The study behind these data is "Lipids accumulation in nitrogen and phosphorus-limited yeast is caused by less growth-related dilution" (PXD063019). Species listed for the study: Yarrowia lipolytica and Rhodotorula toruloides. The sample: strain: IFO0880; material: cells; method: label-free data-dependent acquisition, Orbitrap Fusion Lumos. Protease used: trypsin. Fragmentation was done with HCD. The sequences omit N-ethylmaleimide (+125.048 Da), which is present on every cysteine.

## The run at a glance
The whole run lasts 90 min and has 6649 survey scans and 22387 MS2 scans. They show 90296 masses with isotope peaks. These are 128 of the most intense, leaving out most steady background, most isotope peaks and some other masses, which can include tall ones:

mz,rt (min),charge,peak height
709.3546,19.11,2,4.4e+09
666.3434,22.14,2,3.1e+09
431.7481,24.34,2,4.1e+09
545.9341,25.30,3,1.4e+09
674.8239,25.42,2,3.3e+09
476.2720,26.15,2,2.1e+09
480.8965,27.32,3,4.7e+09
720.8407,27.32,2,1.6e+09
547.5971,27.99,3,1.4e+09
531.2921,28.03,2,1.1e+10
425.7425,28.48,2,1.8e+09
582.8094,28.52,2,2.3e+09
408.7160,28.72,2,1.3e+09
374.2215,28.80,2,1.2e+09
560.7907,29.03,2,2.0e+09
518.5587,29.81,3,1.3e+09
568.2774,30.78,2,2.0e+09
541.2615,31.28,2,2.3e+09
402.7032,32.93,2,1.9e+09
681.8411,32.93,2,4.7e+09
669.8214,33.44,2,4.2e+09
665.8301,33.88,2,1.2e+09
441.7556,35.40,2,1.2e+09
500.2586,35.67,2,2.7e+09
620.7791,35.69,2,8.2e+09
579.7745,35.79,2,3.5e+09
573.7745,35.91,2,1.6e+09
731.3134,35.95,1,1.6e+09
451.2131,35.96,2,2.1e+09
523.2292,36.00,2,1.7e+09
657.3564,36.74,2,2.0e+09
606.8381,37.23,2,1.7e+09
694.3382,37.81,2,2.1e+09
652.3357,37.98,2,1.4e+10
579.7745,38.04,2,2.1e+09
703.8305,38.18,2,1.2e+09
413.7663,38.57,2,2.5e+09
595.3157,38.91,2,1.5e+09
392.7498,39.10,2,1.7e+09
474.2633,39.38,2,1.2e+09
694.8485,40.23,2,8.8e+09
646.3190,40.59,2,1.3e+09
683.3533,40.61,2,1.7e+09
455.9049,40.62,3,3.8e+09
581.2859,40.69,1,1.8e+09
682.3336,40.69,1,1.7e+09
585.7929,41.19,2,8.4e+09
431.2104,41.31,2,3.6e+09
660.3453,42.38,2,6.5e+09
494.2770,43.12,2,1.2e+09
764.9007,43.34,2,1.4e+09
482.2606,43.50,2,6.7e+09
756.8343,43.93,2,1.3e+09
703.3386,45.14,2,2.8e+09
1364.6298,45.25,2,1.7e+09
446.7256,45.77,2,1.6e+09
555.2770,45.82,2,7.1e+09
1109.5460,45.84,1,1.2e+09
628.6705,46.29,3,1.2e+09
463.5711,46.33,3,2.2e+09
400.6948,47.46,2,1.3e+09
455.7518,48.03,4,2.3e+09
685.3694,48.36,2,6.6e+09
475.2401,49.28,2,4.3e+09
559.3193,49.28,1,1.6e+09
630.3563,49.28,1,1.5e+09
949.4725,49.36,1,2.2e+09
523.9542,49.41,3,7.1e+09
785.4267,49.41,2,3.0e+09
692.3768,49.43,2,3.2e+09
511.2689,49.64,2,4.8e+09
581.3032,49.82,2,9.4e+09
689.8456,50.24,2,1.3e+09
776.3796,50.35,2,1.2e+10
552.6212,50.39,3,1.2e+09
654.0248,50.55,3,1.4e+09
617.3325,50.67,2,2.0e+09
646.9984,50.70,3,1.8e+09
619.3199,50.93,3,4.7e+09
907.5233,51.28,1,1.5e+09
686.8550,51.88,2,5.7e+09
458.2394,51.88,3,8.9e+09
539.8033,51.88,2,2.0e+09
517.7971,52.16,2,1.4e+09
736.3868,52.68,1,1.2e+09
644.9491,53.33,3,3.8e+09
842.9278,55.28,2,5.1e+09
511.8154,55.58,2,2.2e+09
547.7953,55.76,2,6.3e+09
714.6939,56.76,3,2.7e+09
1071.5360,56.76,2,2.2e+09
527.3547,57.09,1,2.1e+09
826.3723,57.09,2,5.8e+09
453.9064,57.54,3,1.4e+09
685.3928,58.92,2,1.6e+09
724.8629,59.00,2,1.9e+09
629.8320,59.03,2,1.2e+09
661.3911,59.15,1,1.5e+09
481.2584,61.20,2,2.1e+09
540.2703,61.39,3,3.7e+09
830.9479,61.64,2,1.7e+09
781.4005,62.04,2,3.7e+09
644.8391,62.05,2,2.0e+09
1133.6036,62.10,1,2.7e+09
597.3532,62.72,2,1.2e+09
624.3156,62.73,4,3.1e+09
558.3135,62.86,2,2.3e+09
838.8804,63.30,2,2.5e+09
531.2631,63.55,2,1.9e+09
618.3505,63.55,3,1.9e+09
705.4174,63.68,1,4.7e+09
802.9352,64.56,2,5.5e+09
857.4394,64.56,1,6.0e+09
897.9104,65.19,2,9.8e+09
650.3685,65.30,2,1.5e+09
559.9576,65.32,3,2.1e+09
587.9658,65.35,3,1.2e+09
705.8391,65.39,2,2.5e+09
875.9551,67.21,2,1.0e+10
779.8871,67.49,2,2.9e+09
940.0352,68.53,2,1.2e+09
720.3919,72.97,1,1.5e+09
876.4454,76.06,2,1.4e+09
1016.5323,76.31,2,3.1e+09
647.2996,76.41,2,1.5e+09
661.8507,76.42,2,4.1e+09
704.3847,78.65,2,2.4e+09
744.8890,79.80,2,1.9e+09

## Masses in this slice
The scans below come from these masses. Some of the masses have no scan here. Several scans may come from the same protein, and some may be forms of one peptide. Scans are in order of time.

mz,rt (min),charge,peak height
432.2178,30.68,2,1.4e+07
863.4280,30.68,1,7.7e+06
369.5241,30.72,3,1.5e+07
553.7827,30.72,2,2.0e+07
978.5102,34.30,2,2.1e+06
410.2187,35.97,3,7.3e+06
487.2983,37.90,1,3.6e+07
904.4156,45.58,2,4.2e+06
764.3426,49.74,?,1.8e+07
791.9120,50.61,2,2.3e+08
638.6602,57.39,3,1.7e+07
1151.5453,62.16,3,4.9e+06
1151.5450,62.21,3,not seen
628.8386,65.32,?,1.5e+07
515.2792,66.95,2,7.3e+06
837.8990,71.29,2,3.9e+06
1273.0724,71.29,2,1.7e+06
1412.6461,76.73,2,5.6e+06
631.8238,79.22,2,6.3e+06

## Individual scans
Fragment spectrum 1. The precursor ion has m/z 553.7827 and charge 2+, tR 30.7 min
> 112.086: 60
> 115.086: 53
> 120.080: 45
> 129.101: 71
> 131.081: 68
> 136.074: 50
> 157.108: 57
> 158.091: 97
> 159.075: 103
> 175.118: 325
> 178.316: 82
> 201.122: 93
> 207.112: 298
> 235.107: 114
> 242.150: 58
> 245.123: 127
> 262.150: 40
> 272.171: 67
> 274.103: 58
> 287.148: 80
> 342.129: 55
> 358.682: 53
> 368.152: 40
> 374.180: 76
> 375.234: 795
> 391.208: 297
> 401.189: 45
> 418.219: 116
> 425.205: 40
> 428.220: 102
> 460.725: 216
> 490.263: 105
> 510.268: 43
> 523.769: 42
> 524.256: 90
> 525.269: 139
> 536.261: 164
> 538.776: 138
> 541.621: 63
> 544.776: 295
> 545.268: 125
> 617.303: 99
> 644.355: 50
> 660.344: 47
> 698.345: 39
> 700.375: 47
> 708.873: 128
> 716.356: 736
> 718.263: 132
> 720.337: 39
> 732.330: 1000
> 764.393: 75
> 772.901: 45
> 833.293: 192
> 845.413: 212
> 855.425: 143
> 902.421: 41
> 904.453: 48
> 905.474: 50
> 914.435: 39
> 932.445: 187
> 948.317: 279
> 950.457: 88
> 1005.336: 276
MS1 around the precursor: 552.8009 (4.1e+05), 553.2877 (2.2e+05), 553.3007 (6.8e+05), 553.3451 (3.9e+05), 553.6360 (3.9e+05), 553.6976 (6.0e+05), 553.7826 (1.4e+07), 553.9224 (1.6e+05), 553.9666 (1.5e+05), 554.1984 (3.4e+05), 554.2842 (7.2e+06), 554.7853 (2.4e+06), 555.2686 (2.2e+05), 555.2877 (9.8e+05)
Candidates, best first:
  SFRPEDISR | 0.99
Peak identities:
175.118,y1
262.150,y2
375.234,y3
490.263,y4
716.356,y6
358.682,y6++
510.268,y8++
235.107,b2
391.208,b3
617.303,b5
732.330,b6
845.413,b7
932.445,b8
157.108,y1-H2O
158.091,y1-NH3
245.123,y2-NH3
698.345,y6-H2O
855.425,y7-NH3
428.220,y7-NH3++
374.180,b3-NH3
914.435,b8-H2O
207.112,a2
904.453,a8
544.776,p-H2O++
545.268,p-NH3++
201.122,internal-IS
342.129,internal-PED
112.086,immonium R-NH3
120.080,immonium F
Further peaks fit a co-eluting peptide: TGDDCSCR [z=2] - b2 159.075, b3 274.103, y4 718.263, y5 833.293, y6 948.317, y7 1005.336

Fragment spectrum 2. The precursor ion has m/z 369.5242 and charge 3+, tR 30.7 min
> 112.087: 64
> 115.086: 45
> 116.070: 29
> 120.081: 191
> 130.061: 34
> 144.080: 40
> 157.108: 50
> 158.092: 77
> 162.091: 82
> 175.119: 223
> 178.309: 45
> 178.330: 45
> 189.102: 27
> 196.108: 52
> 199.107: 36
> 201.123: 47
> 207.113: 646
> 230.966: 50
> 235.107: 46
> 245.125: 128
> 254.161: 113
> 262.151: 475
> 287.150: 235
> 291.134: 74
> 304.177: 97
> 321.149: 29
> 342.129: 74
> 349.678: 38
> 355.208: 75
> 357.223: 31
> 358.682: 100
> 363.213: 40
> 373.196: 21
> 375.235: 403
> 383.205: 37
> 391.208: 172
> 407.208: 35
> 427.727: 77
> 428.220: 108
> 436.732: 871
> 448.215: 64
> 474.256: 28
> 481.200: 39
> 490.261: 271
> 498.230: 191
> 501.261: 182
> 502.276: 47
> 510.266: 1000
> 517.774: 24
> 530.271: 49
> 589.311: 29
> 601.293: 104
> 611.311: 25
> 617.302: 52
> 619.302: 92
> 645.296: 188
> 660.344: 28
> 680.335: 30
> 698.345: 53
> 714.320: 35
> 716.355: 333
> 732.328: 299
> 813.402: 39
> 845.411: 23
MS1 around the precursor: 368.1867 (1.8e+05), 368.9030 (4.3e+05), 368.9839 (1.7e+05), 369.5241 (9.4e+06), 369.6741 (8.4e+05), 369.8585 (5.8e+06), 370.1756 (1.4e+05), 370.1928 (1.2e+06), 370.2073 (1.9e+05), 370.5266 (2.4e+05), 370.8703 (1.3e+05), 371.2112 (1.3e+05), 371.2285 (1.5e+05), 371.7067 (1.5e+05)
The same neutral mass as scan 1, at another charge and at about the same time. Shared peaks include scan 1's b7, y1, y2, y3, y4, y6, y6++ and y8++.
Candidates, best first:
  SFRPEDISR | 0.99
Peak identities:
175.119,y1
262.151,y2
375.235,y3
490.261,y4
619.302,y5
716.355,y6
358.682,y6++
436.732,y7++
510.266,y8++
235.107,b2
391.208,b3
196.108,b3++
617.302,b5
732.328,b6
845.411,b7
157.108,y1-H2O
158.092,y1-NH3
245.125,y2-NH3
357.223,y3-H2O
601.293,y5-H2O
698.345,y6-H2O
349.678,y6-H2O++
427.727,y7-H2O++
428.220,y7-NH3++
501.261,y8-H2O++
373.196,b3-H2O
714.320,b6-H2O
207.113,a2
363.213,a3
589.311,a5
201.123,internal-IS
254.161,internal-RP
304.177,internal-FR
342.129,internal-PED
383.205,internal-RPE
498.230,internal-RPED
530.271,internal-FRPE
112.087,immonium R-NH3
120.081,immonium F

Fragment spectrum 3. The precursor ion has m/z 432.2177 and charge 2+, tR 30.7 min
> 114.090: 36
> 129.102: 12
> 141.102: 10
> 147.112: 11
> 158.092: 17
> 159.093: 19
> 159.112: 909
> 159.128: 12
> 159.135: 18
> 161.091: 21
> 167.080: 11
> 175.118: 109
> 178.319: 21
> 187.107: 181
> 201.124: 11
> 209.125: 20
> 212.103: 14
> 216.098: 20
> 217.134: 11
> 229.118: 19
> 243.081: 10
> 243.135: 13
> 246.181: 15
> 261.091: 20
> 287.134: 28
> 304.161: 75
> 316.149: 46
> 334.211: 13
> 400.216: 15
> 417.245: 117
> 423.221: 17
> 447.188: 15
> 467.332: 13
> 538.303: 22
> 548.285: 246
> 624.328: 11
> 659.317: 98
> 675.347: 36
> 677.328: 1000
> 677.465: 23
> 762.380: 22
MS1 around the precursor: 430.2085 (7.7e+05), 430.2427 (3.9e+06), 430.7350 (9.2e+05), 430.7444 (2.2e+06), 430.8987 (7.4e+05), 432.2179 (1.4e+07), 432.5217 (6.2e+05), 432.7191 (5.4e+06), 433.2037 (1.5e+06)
Candidates, best first:
  SVEMIER | 0.99
Peak identities:
175.118,y1
304.161,y2
417.245,y3
548.285,y4
677.328,y5
187.107,b2
316.149,b3
447.188,b4
158.092,y1-NH3
287.134,y2-NH3
400.216,y3-NH3
659.317,y5-H2O
159.112,a2
201.124,internal-VE-CO
229.118,internal-VE
243.081,internal-EM-H2O
243.135,internal-IE
261.091,internal-EM

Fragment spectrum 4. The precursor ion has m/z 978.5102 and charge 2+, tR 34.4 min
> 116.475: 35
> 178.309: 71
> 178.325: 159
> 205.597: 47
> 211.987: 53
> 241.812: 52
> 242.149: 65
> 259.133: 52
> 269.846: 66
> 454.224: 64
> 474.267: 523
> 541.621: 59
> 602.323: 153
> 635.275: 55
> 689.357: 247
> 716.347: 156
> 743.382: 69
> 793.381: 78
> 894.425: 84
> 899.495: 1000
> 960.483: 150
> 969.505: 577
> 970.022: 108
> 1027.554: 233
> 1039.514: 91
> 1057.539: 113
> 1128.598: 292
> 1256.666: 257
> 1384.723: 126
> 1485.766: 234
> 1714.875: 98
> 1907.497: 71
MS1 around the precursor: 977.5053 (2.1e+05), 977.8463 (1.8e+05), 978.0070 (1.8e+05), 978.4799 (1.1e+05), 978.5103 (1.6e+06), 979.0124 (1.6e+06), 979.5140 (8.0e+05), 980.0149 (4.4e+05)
Candidates, best first:
  QLTQTQQTQPLSQPTTR | 0.99
Peak identities:
474.267,y4
602.323,y5
689.357,y6
899.495,y8
1027.554,y9
1128.598,y10
1256.666,y11
1384.723,y12
1485.766,y13
743.382,y13++
1714.875,y15
242.149,b2
1057.539,b9
454.224,b4-NH3
1039.514,b9-H2O
969.505,p-H2O++

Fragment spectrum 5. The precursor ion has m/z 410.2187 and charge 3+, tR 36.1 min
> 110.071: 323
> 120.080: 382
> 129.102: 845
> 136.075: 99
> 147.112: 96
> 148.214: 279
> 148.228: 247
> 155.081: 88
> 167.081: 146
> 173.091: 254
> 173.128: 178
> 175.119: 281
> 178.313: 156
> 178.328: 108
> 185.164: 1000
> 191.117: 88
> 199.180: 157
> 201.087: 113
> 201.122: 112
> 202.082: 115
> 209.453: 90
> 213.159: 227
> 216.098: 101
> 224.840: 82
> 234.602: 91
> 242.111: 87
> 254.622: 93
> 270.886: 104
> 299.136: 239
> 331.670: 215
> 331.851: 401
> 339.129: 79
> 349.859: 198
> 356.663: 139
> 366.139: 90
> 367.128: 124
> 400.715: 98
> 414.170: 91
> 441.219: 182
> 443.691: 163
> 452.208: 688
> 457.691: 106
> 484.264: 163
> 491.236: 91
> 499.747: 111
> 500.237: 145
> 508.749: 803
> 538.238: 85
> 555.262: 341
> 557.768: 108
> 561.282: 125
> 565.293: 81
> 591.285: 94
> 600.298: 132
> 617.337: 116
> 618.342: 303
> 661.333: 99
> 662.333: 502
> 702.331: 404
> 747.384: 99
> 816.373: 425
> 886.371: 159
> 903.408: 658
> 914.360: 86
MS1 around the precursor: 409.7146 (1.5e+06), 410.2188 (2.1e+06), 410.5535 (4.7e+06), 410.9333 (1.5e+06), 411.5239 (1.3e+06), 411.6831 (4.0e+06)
Candidates, best first:
  VILSNFNHER | 0.99
Peak identities:
175.119,y1
441.219,y3
555.262,y4
702.331,y5
816.373,y6
903.408,y7
452.208,y7++
508.749,y8++
565.293,y9++
213.159,b2
538.238,y4-NH3
886.371,y7-NH3
443.691,y7-NH3++
499.747,y8-H2O++
500.237,y8-NH3++
185.164,a2
173.128,internal-LS-CO
201.122,internal-LS
202.082,internal-SN
110.071,immonium H
120.080,immonium F

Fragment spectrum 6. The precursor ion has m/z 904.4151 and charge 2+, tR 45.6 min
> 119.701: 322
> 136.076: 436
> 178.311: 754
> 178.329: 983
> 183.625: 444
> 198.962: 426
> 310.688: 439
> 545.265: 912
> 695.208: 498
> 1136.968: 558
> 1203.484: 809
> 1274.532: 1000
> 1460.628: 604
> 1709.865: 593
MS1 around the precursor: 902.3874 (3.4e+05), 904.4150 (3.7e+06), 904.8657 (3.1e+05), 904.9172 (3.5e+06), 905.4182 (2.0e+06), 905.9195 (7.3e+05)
Candidates, best first:
  IAYSVAGQQHQDQTDF | 0.60
  none of these | 0.40
Peak identities:
1203.484,y10
1274.532,y11
1460.628,y13
136.076,immonium Y

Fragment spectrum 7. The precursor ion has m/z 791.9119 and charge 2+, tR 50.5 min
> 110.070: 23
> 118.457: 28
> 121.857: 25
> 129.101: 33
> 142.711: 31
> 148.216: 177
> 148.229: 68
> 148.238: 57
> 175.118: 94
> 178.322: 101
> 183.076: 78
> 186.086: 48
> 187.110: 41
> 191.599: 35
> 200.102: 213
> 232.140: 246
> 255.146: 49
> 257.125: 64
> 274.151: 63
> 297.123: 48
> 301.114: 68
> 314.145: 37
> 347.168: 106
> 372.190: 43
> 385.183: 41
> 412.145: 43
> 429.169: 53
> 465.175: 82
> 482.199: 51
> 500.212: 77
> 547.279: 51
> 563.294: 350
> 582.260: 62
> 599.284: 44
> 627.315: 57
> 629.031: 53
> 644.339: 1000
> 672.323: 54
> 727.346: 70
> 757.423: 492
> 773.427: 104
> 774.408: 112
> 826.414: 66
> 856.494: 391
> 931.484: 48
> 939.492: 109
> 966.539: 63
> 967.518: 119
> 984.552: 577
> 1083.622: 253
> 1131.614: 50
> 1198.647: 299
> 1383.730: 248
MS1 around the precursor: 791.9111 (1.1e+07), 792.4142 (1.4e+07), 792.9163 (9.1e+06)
Candidates, best first:
  AQGQDVQVLPTVDGR | 0.99
Peak identities:
175.118,y1
232.140,y2
347.168,y3
547.279,y5
644.339,y6
757.423,y7
856.494,y8
984.552,y9
1083.622,y10
1198.647,y11
1383.730,y13
200.102,b2
257.125,b3
385.183,b4
500.212,b5
599.284,b6
727.346,b7
826.414,b8
939.492,b9
627.315,y6-NH3
966.539,y9-H2O
967.518,y9-NH3
183.076,b2-NH3
482.199,b5-H2O
582.260,b6-NH3
186.086,internal-QG
301.114,internal-GQD
314.145,internal-QGQ

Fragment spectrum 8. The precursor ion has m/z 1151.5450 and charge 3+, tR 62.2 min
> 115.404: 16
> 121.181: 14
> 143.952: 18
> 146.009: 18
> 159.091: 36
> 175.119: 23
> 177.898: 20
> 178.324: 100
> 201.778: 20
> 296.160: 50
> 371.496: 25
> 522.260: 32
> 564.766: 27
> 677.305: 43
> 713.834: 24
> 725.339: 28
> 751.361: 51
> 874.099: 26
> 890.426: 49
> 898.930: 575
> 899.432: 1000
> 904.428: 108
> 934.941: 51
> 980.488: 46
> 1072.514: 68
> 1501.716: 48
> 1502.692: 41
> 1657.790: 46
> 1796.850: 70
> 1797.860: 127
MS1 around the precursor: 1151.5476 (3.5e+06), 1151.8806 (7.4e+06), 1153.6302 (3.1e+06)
Candidates, best first:
  AYWQGAPNPAAASSAAAAPPTPSTGSPAPGSSGSAWR | 0.60
  none of these | 0.40
Peak identities:
175.119,y1
904.428,y9
1072.514,y11
1501.716,y16
751.361,y16++
1796.850,y19
898.930,y19++
677.305,b6
890.426,y19-NH3++
296.160,internal-PPT
159.091,immonium W
899.432,y19++ isotope
1797.860,y19 isotope

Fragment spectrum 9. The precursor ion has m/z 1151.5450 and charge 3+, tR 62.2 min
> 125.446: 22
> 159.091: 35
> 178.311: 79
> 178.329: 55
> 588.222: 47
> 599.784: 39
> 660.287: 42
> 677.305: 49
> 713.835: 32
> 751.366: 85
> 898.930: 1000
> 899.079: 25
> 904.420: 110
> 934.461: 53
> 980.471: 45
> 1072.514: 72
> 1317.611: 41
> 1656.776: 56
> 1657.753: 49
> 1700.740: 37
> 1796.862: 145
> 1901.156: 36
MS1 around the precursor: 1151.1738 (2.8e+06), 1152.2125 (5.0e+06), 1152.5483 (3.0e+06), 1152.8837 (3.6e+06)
Candidates, best first:
  AYWQGAPNPAAASSAAAAPPTPSTGSPAPGSSGSAWR | 0.60
  none of these | 0.40
Peak identities:
904.420,y9
1072.514,y11
1317.611,y14
751.366,y16++
1796.862,y19
898.930,y19++
934.461,y20++
677.305,b6
1656.776,b18
599.784,y13-H2O++
660.287,b6-NH3
159.091,immonium W

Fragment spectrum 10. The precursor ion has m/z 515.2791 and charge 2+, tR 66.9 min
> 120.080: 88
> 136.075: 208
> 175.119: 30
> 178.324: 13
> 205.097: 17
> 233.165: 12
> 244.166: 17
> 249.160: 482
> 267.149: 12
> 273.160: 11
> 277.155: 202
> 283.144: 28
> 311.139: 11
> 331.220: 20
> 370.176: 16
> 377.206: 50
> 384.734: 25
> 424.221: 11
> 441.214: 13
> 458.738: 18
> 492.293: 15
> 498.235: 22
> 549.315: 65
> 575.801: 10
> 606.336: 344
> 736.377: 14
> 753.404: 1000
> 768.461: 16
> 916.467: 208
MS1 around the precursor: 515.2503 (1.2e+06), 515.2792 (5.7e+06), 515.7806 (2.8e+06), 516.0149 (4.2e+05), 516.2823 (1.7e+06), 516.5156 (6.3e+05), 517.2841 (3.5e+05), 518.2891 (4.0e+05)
Candidates, best first:
  IYFGGGFIR | 0.99
Peak identities:
175.119,y1
492.293,y4
549.315,y5
606.336,y6
753.404,y7
377.206,y7++
916.467,y8
458.738,y8++
277.155,b2
424.221,b3
736.377,y7-NH3
249.160,a2
205.097,internal-FG
283.144,internal-YF-CO
311.139,internal-YF
120.080,immonium F
136.075,immonium Y

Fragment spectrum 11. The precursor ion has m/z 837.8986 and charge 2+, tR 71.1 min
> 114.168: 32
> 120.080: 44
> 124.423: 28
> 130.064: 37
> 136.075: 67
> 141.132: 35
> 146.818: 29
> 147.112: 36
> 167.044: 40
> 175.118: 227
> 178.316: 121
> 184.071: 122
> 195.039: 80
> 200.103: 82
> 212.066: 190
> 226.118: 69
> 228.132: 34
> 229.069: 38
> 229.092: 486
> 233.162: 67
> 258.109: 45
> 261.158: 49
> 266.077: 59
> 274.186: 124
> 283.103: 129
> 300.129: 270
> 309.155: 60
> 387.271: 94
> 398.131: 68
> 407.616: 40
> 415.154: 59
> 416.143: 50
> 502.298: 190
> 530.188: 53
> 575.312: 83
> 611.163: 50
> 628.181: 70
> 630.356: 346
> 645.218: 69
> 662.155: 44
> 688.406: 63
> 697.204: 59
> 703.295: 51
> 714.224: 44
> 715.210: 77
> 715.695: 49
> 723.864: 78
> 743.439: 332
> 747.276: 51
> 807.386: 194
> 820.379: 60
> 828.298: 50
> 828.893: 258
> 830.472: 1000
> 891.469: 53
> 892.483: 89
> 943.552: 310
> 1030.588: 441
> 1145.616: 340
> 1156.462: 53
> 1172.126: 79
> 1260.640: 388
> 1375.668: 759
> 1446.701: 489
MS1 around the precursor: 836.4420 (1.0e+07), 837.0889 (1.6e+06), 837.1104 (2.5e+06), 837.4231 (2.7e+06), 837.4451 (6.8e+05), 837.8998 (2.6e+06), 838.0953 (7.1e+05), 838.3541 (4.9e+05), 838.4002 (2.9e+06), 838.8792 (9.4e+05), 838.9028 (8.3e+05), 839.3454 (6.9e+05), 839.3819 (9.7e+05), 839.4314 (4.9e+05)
Candidates, best first:
  NNADDDSLSLQDLVR | 0.99
Peak identities:
175.118,y1
274.186,y2
387.271,y3
502.298,y4
630.356,y5
743.439,y6
830.472,y7
943.552,y8
1030.588,y9
1145.616,y10
1260.640,y11
1375.668,y12
1446.701,y13
229.092,b2
300.129,b3
415.154,b4
530.188,b5
212.066,b2-NH3
283.103,b3-NH3
398.131,b4-NH3
628.181,b6-NH3
714.224,b7-H2O
715.210,b7-NH3
828.298,b8-NH3
1156.462,b11-NH3
828.893,p-H2O++
416.143,internal-NADD

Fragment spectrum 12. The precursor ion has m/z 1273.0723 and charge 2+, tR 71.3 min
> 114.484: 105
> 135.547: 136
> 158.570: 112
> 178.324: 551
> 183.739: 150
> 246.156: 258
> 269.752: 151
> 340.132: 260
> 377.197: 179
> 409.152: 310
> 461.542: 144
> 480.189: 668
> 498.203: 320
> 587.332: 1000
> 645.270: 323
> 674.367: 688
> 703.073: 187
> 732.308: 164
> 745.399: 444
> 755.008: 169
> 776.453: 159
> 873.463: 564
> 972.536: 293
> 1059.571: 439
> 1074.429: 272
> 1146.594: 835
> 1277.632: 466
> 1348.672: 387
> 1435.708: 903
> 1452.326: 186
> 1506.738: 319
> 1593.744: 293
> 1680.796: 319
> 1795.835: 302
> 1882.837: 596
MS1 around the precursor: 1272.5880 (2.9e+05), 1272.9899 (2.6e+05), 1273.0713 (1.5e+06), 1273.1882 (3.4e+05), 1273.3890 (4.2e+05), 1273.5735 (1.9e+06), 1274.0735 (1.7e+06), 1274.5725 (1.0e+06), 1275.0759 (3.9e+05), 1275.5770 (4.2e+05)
Candidates, best first:
  EPMSAFSDSSASAMSSVQASPIMAR | 0.99
Peak identities:
246.156,y2
377.197,y3
587.332,y5
674.367,y6
745.399,y7
873.463,y8
972.536,y9
1059.571,y10
1146.594,y11
1277.632,y12
1348.672,y13
1435.708,y14
1506.738,y15
1680.796,y17
1795.835,y18
1882.837,y19
340.132,b3-H2O
498.203,b5-H2O
645.270,b6-H2O
732.308,b7-H2O

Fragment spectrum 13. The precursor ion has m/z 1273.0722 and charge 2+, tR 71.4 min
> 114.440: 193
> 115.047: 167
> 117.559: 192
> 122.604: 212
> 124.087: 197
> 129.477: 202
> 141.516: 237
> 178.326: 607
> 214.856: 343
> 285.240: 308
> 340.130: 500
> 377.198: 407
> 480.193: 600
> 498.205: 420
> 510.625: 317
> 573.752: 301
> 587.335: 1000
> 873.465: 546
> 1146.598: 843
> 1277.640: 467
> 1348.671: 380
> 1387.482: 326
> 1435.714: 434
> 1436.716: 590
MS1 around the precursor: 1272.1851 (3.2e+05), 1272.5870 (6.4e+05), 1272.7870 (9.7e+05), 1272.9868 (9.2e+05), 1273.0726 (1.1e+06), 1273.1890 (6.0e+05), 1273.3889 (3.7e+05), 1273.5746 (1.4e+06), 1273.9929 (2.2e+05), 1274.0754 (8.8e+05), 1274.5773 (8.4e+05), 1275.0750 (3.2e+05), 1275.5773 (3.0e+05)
Same precursor as scan 12 and at about the same time. Recurring here: scan 12's y3, y5, y8, y11, y12, y13 and y14.
Candidates, best first:
  EPMSAFSDSSASAMSSVQASPIMAR | 0.90
Peak identities:
377.198,y3
587.335,y5
873.465,y8
1146.598,y11
1277.640,y12
1348.671,y13
1435.714,y14
340.130,b3-H2O
498.205,b5-H2O
1436.716,y14 isotope

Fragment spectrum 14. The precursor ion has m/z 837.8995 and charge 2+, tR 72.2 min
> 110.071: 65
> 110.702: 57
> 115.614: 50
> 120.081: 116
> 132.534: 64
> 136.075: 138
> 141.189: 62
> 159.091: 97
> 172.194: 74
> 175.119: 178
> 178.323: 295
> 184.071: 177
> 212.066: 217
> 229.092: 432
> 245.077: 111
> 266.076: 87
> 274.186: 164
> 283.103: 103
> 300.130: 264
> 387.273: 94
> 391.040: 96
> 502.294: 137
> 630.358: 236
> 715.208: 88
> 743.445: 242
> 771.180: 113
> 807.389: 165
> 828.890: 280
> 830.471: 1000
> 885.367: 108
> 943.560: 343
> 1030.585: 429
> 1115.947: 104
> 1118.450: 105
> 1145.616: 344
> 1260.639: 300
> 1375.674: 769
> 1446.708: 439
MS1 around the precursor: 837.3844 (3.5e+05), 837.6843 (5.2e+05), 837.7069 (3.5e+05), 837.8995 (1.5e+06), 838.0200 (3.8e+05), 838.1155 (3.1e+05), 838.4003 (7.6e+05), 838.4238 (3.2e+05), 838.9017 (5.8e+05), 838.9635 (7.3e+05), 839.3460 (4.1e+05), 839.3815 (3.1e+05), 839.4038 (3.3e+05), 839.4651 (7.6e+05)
The same precursor as scan 11. Recurring here: scan 11's y6, y7, y8, y9, y10, y11, y12 and y13.
Candidates, best first:
  NNADDDSLSLQDLVR | 0.99
Peak identities:
175.119,y1
274.186,y2
387.273,y3
502.294,y4
630.358,y5
743.445,y6
830.471,y7
943.560,y8
1030.585,y9
1145.616,y10
1260.639,y11
1375.674,y12
1446.708,y13
229.092,b2
300.130,b3
212.066,b2-NH3
283.103,b3-NH3
715.208,b7-NH3
828.890,p-H2O++

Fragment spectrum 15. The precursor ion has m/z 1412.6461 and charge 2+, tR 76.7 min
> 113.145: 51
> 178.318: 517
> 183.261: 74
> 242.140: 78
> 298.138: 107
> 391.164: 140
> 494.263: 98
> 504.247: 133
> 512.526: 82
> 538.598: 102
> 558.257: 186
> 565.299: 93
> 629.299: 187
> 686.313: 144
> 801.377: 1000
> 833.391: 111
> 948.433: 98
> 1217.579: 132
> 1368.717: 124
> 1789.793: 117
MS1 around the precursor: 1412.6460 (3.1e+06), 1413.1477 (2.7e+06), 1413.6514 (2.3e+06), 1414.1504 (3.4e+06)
Candidates, best first:
  IAYSVAGQQHQDQTDFSFPAELM(+15.99)AGP | 0.60
  none of these | 0.40
Peak identities:
391.164,y4
504.247,y5
801.377,y8
948.433,y9
1789.793,b16
1217.579,b22++
686.313,y7-H2O
298.138,internal-PAE
558.257,internal-PAELM(+15.99)

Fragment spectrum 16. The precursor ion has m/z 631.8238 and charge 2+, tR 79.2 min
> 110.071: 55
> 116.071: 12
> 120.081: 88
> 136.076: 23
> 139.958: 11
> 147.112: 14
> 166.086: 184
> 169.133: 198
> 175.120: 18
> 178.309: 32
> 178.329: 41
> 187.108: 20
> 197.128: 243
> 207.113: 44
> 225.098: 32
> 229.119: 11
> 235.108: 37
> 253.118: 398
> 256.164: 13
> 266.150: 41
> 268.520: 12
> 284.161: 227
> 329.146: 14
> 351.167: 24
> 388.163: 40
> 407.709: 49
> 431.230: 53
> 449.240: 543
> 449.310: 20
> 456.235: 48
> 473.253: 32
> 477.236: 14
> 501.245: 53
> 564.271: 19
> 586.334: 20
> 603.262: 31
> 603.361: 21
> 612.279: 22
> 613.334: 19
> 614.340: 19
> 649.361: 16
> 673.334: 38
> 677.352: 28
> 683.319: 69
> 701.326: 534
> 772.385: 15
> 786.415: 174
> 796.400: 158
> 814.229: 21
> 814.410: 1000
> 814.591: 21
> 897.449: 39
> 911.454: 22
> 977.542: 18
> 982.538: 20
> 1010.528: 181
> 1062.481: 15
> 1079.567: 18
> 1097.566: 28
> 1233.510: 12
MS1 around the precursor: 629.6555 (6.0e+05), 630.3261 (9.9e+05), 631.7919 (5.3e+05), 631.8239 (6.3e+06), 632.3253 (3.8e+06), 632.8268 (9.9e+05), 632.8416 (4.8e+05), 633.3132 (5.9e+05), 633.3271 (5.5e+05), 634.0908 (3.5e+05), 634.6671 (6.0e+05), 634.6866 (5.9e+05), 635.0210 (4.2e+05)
Candidates, best first:
  HSYIEAIPVSF | 0.99
Peak identities:
166.086,y1
253.118,y2
449.240,y4
225.098,b2
388.163,b3
501.245,b4
701.326,b6
351.167,b6++
814.410,b7
407.709,b7++
911.454,b8
456.235,b8++
1010.528,b9
1097.566,b10
235.108,y2-H2O
431.230,y4-H2O
612.279,b5-H2O
683.319,b6-H2O
796.400,b7-H2O
473.253,a4
673.334,a6
786.415,a7
982.538,a9
169.133,internal-PV-CO
187.108,internal-VS
197.128,internal-PV
266.150,internal-PVS-H2O
284.161,internal-PVS
477.236,internal-YIEA
110.071,immonium H
120.081,immonium F
136.076,immonium Y

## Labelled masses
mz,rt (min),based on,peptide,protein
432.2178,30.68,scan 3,SVEMIER,Protein kinase-like domain-containing protein (A0A2T0AAX0)
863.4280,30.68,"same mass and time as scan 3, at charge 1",SVEMIER,Protein kinase-like domain-containing protein (A0A2T0AAX0)
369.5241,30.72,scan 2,SFRPEDISR,BY PROTMAP: gi|472582569|gb|EMS20247.1| type II pantothenate kinase [Rhodosporidium toruloides NP11] gi|647399111|emb|CDR43566.1| RHTO0S08e03136g1_1 [Rhodosporidium toruloides] (A0A0K3CDI8)
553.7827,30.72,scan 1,SFRPEDISR,BY PROTMAP: gi|472582569|gb|EMS20247.1| type II pantothenate kinase [Rhodosporidium toruloides NP11] gi|647399111|emb|CDR43566.1| RHTO0S08e03136g1_1 [Rhodosporidium toruloides] (A0A0K3CDI8)
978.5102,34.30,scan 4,QLTQTQQTQPLSQPTTR,Protein kinase-like domain-containing protein (A0A2T0AAX0)
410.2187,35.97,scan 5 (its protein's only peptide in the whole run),VILSNFNHER,Acyl-CoA dehydrogenase (A0A0K3CGH7) (rests on one peptide)
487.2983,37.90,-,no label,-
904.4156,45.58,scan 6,IAYSVAGQQHQDQTDF (uncertain),"AP-1 complex subunit gamma (A0A0K3CII3), if the peptide is right"
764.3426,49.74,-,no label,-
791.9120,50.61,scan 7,AQGQDVQVLPTVDGR,Complexed with Cdc5 protein Cwf19 (A0A0K3CQB7)
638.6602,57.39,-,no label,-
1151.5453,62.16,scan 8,AYWQGAPNPAAASSAAAAPPTPSTGSPAPGSSGSAWR (uncertain),"Complexed with Cdc5 protein Cwf19 (A0A0K3CQB7), if the peptide is right"
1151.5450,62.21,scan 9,AYWQGAPNPAAASSAAAAPPTPSTGSPAPGSSGSAWR (uncertain),"Complexed with Cdc5 protein Cwf19 (A0A0K3CQB7), if the peptide is right"
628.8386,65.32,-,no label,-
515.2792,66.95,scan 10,IYFGGGFIR,BY PROTMAP: gi|472582569|gb|EMS20247.1| type II pantothenate kinase [Rhodosporidium toruloides NP11] gi|647399111|emb|CDR43566.1| RHTO0S08e03136g1_1 [Rhodosporidium toruloides] (A0A0K3CDI8)
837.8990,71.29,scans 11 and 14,NNADDDSLSLQDLVR,Complexed with Cdc5 protein Cwf19 (A0A0K3CQB7)
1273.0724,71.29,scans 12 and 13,EPMSAFSDSSASAMSSVQASPIMAR,Protein kinase-like domain-containing protein (A0A2T0AAX0)
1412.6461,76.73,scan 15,IAYSVAGQQHQDQTDFSFPAELM(+15.99)AGP (uncertain),"AP-1 complex subunit gamma (A0A0K3CII3), if the peptide is right"
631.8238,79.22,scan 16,HSYIEAIPVSF,Complexed with Cdc5 protein Cwf19 (A0A0K3CQB7)

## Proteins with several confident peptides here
- Scans 1, 2 and 10: 2 peptides of BY PROTMAP: gi|472582569|gb|EMS20247.1| type II pantothenate kinase [Rhodosporidium toruloides NP11] gi|647399111|emb|CDR43566.1| RHTO0S08e03136g1_1 [Rhodosporidium toruloides] (FGENESH: predicted gene_5.384, A0A0K3CDI8). These scans cover residues 464-472 and 498-506 of its 582 residues.
- Scans 3, 4, 12 and 13: 3 peptides of Protein kinase-like domain-containing protein (AAT19DRAFT_14180, A0A2T0AAX0). These scans cover residues 16-32, 261-267 and 589-613 of its 798 residues.
- Scans 7, 11, 14 and 16: 3 peptides of Complexed with Cdc5 protein Cwf19 (FGENESH: predicted gene_15.24, A0A0K3CQB7). These scans cover residues 475-489, 535-549 and 712-722 of its 872 residues. Scans 8 and 9 may belong here too.